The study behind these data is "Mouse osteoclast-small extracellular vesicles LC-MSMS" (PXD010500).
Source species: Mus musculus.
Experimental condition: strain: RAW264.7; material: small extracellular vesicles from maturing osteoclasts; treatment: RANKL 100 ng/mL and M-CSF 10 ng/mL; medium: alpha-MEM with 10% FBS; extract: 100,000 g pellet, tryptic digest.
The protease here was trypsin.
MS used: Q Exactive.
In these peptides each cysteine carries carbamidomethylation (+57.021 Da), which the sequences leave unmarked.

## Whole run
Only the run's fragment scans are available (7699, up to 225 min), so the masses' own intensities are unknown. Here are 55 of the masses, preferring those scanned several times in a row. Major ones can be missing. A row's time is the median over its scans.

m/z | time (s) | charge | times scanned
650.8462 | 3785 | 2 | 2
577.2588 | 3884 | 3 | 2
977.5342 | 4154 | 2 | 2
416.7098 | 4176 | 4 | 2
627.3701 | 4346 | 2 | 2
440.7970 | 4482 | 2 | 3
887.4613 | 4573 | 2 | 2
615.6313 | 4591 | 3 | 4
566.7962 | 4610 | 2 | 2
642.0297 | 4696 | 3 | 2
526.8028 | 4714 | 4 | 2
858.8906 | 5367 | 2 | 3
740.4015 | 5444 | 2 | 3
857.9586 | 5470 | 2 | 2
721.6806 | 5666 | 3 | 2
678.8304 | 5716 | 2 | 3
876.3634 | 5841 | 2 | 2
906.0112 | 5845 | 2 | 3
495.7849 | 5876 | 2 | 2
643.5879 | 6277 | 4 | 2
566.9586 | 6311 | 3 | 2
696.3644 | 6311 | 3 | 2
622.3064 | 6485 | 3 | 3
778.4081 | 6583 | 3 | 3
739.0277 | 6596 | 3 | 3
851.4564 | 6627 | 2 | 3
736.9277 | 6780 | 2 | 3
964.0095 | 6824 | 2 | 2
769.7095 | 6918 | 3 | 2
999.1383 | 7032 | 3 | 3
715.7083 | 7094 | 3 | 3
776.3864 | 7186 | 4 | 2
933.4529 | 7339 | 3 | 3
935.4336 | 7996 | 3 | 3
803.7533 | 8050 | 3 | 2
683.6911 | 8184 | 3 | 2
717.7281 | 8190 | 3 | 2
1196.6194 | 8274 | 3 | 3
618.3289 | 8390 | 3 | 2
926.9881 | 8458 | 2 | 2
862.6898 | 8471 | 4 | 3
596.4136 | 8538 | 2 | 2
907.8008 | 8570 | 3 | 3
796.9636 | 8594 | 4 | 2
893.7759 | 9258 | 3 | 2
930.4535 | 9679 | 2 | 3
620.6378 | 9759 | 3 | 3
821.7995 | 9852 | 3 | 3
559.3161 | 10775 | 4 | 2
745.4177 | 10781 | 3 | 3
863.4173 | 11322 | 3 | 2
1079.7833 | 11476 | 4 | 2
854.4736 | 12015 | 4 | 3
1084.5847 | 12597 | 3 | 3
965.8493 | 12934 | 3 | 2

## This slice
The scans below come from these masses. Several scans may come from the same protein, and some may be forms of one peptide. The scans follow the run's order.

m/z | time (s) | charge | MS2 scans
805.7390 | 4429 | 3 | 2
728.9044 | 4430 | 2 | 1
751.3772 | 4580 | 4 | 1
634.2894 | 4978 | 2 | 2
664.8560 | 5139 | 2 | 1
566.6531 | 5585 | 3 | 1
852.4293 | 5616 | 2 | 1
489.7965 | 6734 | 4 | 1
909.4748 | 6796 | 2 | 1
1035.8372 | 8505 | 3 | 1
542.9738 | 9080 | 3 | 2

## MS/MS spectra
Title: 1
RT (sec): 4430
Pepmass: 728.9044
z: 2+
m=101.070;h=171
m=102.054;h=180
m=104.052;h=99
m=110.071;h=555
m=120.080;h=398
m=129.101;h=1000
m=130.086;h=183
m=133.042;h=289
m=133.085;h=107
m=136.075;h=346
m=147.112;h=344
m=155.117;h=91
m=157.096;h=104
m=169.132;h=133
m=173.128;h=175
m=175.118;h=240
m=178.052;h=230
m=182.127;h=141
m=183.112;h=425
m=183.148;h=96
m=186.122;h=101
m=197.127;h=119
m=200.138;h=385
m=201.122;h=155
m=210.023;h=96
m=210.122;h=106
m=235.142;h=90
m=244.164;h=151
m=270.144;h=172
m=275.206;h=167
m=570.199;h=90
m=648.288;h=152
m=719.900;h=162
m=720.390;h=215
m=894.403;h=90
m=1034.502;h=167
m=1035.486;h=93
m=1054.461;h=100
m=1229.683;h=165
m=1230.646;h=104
Match: QVEDDIQQLLKK
Conf.: 90%
Assignments:
y1 147.11
y2 275.21
y10 1229.68
y1-H2O 129.10
y1-NH3 130.09
b2-H2O 210.12
b5-NH3 570.20
a1 101.07
a2 200.14
precursor-H2O++ 719.90
precursor-NH3++ 720.39
imm. E 102.05

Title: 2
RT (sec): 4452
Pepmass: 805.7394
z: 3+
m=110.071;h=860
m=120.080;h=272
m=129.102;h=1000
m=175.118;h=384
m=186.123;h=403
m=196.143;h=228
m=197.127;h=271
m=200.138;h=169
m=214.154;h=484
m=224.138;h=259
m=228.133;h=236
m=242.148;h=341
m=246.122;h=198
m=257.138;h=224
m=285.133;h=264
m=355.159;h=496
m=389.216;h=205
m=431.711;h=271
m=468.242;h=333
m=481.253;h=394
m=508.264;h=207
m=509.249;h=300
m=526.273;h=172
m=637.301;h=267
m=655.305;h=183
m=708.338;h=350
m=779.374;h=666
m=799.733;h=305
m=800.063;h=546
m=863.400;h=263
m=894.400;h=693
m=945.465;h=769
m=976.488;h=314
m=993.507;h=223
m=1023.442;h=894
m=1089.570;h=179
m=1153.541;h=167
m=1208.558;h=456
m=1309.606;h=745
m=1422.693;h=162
Match: QLFHPEQLITGKEDAANNYAR
Conf.: 99%
Assignments:
y1 175.12
y5 637.30
y6 708.34
y7 779.37
y8 894.40
y9 1023.44
y11 1208.56
y12 1309.61
y12++ 655.31
y13 1422.69
y17++ 945.47
b2 242.15
b3 389.22
b4 526.27
b8 993.51
b2-H2O 224.14
b4-H2O 508.26
b4-NH3 509.25
b7-NH3 863.40
b7-H2O++ 431.71
b8-NH3 976.49
b9-NH3 1089.57
a2 214.15
precursor-H2O+++ 799.73
precursor-NH3+++ 800.06
internal-GK 186.12
internal-FH-CO 257.14
internal-FH 285.13
internal-PEQ 355.16
internal-PEQL 468.24
imm. H 110.07
imm. F 120.08

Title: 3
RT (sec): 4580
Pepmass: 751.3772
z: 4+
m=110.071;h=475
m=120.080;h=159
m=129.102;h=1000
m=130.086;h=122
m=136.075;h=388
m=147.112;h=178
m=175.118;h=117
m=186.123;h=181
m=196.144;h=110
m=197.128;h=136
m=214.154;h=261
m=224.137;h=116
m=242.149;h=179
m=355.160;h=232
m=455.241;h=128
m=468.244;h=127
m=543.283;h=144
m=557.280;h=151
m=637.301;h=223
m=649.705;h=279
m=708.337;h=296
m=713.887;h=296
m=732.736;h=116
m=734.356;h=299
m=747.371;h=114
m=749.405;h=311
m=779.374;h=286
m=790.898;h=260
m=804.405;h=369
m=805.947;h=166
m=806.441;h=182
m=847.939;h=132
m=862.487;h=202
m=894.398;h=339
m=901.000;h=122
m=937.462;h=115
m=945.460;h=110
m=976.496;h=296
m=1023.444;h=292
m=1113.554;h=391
Relative to scan 2, the neutral mass is about 587.28 Da heavier. The peaks in common include scan 2's y1, y5, y6, y7, y8, y9 and y17++. Shifted by that mass: scan 2's b3 to 976.50 (b8 here), b4 to 1113.55 (b9 here).
Match: NGPYRQLFHPEQLITGKEDAANNYAR
Conf.: 90%
Assignments:
y1 175.12
y5 637.30
y6 708.34
y7 779.37
y8 894.40
y9 1023.44
y17++ 945.46
b8 976.50
b9 1113.55
b9++ 557.28
b12++ 734.36
b13++ 790.90
internal-GK 186.12
internal-QL-CO 214.15
internal-QL 242.15
internal-PEQ 355.16
internal-PEQL 468.24
imm. H 110.07
imm. F 120.08
imm. Y 136.08

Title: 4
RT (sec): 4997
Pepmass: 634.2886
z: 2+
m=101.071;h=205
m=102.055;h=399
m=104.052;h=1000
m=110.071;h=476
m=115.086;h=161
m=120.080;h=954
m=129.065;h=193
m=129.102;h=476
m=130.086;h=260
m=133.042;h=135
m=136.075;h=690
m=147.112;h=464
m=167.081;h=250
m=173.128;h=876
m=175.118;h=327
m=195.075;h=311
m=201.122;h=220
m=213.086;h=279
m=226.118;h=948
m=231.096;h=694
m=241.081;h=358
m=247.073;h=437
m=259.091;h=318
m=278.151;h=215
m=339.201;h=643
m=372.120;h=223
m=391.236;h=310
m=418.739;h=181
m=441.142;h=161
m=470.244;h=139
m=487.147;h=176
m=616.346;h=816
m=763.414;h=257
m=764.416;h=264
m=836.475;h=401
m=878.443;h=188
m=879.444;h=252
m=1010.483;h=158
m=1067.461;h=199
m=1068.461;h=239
Match: EEMDFPQLMK
Conf.: 99%
Assignments:
y1 147.11
y2 278.15
y3 391.24
y5 616.35
y6 763.41
y7 878.44
b2 259.09
y1-H2O 129.10
y1-NH3 130.09
b2-H2O 241.08
b3-H2O 372.12
b4-H2O 487.15
a1 102.06
a2 231.10
internal-PQ 226.12
internal-MD 247.07
internal-PQL 339.20
internal-PQLM 470.24
imm. Q 101.07
imm. M 104.05
imm. F 120.08

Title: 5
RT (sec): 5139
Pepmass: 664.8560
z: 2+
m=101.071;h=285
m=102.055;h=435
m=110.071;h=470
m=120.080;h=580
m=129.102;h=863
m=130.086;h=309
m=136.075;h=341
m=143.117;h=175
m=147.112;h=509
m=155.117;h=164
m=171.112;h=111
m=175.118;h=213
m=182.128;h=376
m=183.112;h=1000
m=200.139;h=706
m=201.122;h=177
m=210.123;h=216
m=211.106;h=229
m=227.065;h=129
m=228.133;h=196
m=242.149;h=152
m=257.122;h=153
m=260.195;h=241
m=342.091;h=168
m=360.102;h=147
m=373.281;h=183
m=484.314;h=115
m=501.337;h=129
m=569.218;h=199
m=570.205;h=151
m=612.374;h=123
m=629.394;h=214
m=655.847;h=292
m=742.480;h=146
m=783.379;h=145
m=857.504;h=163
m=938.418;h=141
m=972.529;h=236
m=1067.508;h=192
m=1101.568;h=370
Match: QVEDDIQQLLK
Conf.: 99%
Assignments:
y1 147.11
y2 260.20
y3 373.28
y4 501.34
y5 629.39
y6 742.48
y7 857.50
y8 972.53
y9 1101.57
b2 228.13
y1-H2O 129.10
y1-NH3 130.09
y4-NH3 484.31
y5-NH3 612.37
b2-H2O 210.12
b2-NH3 211.11
b5-H2O 569.22
b5-NH3 570.21
b8-H2O 938.42
a1 101.07
a2 200.14
precursor-H2O++ 655.85
internal-IQ 242.15
internal-QQ 257.12
internal-EDD-H2O 342.09
internal-EDD 360.10
imm. E 102.06

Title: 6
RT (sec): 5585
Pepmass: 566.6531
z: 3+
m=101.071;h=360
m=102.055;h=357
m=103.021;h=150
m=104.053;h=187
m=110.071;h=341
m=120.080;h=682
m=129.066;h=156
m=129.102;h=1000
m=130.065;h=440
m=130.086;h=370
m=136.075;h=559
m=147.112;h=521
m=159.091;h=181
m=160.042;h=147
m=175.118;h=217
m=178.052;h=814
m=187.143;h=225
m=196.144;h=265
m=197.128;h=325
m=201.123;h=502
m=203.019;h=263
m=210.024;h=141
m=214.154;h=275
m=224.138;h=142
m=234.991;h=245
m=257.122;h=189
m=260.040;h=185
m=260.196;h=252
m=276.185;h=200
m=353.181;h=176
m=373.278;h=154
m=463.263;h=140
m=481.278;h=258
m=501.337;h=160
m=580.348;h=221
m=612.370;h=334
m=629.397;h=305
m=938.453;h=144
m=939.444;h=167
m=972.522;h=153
Compared with scan 5, the neutral mass is about 369.24 Da heavier. The peaks in common include that scan's y1, y2, y3, y4, y5 and y8.
Match: QIKQVEDDIQQLLK
Conf.: 90%
Assignments:
y1 147.11
y2 260.20
y3 373.28
y3++ 187.14
y4 501.34
y5 629.40
y8 972.52
y1-H2O 129.10
y1-NH3 130.09
y5-NH3 612.37
b2-H2O 224.14
b4-NH3 481.28
b5-NH3 580.35
b8-H2O 938.45
b8-NH3 939.44
a1 101.07
a2 214.15
imm. E 102.06

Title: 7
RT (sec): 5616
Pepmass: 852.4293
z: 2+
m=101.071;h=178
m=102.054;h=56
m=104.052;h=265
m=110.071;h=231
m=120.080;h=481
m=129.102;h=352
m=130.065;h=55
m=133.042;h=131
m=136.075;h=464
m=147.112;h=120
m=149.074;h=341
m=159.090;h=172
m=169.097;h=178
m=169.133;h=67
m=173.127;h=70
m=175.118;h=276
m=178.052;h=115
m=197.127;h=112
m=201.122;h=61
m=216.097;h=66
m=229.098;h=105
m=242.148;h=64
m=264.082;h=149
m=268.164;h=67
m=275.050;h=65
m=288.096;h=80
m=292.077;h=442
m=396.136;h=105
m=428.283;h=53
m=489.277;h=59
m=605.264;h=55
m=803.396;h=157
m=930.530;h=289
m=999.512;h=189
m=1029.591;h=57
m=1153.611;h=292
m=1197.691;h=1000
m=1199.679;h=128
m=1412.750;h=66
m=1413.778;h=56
Match: MCSQPAVSQLLSNIR
Conf.: 90%
Assignments:
y1 175.12
y4 489.28
y8 930.53
y9 1029.59
y11 1197.69
b2 292.08
a2 264.08
internal-PAV 268.16
imm. Q 101.07
imm. M 104.05
imm. C(cam) 133.04

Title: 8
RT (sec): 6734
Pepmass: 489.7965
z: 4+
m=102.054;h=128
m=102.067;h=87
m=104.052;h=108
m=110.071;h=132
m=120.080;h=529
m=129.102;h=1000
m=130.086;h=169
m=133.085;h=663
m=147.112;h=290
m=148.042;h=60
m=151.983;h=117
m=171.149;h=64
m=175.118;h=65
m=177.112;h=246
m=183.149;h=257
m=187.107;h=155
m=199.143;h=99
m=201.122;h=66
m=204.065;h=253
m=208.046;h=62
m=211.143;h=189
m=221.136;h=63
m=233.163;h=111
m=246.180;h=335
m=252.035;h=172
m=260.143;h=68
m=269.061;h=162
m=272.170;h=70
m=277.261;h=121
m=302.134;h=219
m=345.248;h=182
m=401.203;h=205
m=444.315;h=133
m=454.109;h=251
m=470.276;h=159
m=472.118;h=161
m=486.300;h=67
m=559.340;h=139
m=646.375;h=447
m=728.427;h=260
Match: KMPLPLKLFEISDVVVK
Conf.: 99%
Assignments:
y1 147.11
y2 246.18
y3 345.25
y4 444.32
y5 559.34
y6 646.38
b2 260.14
b4 470.28
y1-H2O 129.10
y1-NH3 130.09
internal-SDV 302.13
internal-SDVV 401.20
internal-PLKLFE 728.43
imm. E 102.05
imm. M 104.05
imm. F 120.08

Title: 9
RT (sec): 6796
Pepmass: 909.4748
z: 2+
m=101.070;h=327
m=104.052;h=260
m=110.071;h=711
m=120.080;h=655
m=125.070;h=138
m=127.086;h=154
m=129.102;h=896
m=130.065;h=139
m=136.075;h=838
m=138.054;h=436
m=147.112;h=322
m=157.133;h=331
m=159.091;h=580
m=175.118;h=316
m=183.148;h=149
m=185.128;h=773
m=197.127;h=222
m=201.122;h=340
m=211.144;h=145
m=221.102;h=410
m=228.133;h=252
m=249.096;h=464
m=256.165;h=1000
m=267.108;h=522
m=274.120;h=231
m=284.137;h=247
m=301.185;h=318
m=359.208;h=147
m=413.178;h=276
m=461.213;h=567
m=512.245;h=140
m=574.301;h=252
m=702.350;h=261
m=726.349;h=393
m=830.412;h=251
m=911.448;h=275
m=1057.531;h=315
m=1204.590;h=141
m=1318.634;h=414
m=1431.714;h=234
Match: LAAMLNFNLQQLCGPK
Conf.: 99%
Assignments:
y1 147.11
y3 301.19
y4 461.21
y5 574.30
y6 702.35
y7 830.41
y9 1057.53
y10 1204.59
y11 1318.63
y12 1431.71
b2 185.13
b3 256.17
y1-H2O 129.10
a2 157.13
internal-LN 228.13
internal-LC 274.12
imm. Q 101.07
imm. M 104.05
imm. F 120.08

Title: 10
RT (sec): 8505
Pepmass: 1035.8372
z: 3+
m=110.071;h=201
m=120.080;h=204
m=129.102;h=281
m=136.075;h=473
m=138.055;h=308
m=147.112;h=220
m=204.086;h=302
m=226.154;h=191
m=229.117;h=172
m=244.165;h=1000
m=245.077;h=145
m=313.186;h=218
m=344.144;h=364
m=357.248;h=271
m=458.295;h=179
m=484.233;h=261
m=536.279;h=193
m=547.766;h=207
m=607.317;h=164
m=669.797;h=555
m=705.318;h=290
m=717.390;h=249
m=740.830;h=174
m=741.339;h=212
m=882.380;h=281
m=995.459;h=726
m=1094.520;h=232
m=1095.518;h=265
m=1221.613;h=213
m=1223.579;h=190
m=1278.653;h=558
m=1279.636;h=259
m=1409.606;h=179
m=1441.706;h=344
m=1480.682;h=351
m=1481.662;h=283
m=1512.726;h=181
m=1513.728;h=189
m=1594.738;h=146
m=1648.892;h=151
Match: ADVIHACDIVEDAAIAYGYNNIQMTLPK
Conf.: 99%
Assignments:
y1 147.11
y2 244.17
y3 357.25
y4 458.30
y6 717.39
y10 1221.61
y11 1278.65
y12 1441.71
y13 1512.73
b5 536.28
b6 607.32
b8 882.38
b9 995.46
b10 1094.52
b10++ 547.77
b11 1223.58
b12++ 669.80
b13 1409.61
b13++ 705.32
b14 1480.68
b14++ 740.83
y1-H2O 129.10
y2-H2O 226.15
internal-DI 229.12
internal-ED 245.08
internal-VED 344.14
imm. H 110.07
imm. Y 136.08
b10 isotope 1095.52
y13 isotope 1513.73

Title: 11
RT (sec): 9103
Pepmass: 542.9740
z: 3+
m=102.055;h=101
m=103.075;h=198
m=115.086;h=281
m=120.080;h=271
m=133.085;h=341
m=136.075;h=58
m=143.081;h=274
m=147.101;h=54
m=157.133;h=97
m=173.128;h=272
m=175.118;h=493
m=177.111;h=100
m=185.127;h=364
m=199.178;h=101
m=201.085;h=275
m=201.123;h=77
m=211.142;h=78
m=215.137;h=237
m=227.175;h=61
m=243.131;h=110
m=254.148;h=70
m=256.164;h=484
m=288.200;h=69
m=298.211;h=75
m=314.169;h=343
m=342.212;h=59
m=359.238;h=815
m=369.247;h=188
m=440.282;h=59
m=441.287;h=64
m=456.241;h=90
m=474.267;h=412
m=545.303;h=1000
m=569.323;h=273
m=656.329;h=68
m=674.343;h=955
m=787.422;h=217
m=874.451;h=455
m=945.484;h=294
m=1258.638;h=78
Match: AALLAELASLEADALR
Conf.: 99%
Assignments:
y1 175.12
y2 288.20
y3 359.24
y4 474.27
y5 545.30
y6 674.34
y7 787.42
y8 874.45
y9 945.48
y12 1258.64
b2 143.08
b3 256.16
b4 369.25
b5 440.28
b6 569.32
y3-NH3 342.21
y6-H2O 656.33
a2 115.09
internal-AL-CO 157.13
internal-SL-CO 173.13
internal-AL 185.13
internal-LL-CO 199.18
internal-AE 201.09
internal-SL 201.12
internal-EL-CO 215.14
internal-LL 227.18
internal-EL 243.13
internal-ALL 298.21
internal-LAE 314.17
imm. E 102.06

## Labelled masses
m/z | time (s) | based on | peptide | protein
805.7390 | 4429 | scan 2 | QLFHPEQLITGKEDAANNYAR | Tuba4a (or a close relative)
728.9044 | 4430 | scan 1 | QVEDDIQQLLKK | Psmc2
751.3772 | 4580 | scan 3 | NGPYRQLFHPEQLITGKEDAANNYAR | Tuba4a
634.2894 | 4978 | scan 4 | EEMDFPQLMK | Eif3d
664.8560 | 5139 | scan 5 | QVEDDIQQLLK | Psmc2
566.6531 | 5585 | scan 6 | QIKQVEDDIQQLLK | Psmc2
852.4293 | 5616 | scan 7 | MCSQPAVSQLLSNIR | Ube4b
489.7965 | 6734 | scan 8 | KMPLPLKLFEISDVVVK | Farsb
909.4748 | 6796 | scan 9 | LAAMLNFNLQQLCGPK | Ube4b
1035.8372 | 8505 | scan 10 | ADVIHACDIVEDAAIAYGYNNIQMTLPK | Farsb
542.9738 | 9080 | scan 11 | AALLAELASLEADALR | Uap1l1

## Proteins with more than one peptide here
- Scans 1, 5 and 6: 3 peptides of 26S proteasome regulatory subunit 7 (Psmc2, P46471). These scans cover residues 44-58 of its 433 residues.
- Scans 2 and 3: 2 peptides of Tubulin alpha-4A chain (Tuba4a, P68368). These scans cover residues 80-105 of its 448 residues. 1 of the peptides could also come from a close relative.
- Scans 7 and 9: 2 peptides of Ubiquitin conjugation factor E4 B (Ube4b, Q9ES00). These scans cover residues 318-332 and 988-1003 of its 1173 residues.
- Scans 8 and 10: 2 peptides of Phenylalanine--tRNA ligase beta subunit (Farsb, Q9WUA2). These scans cover residues 356-383 and 467-483 of its 589 residues.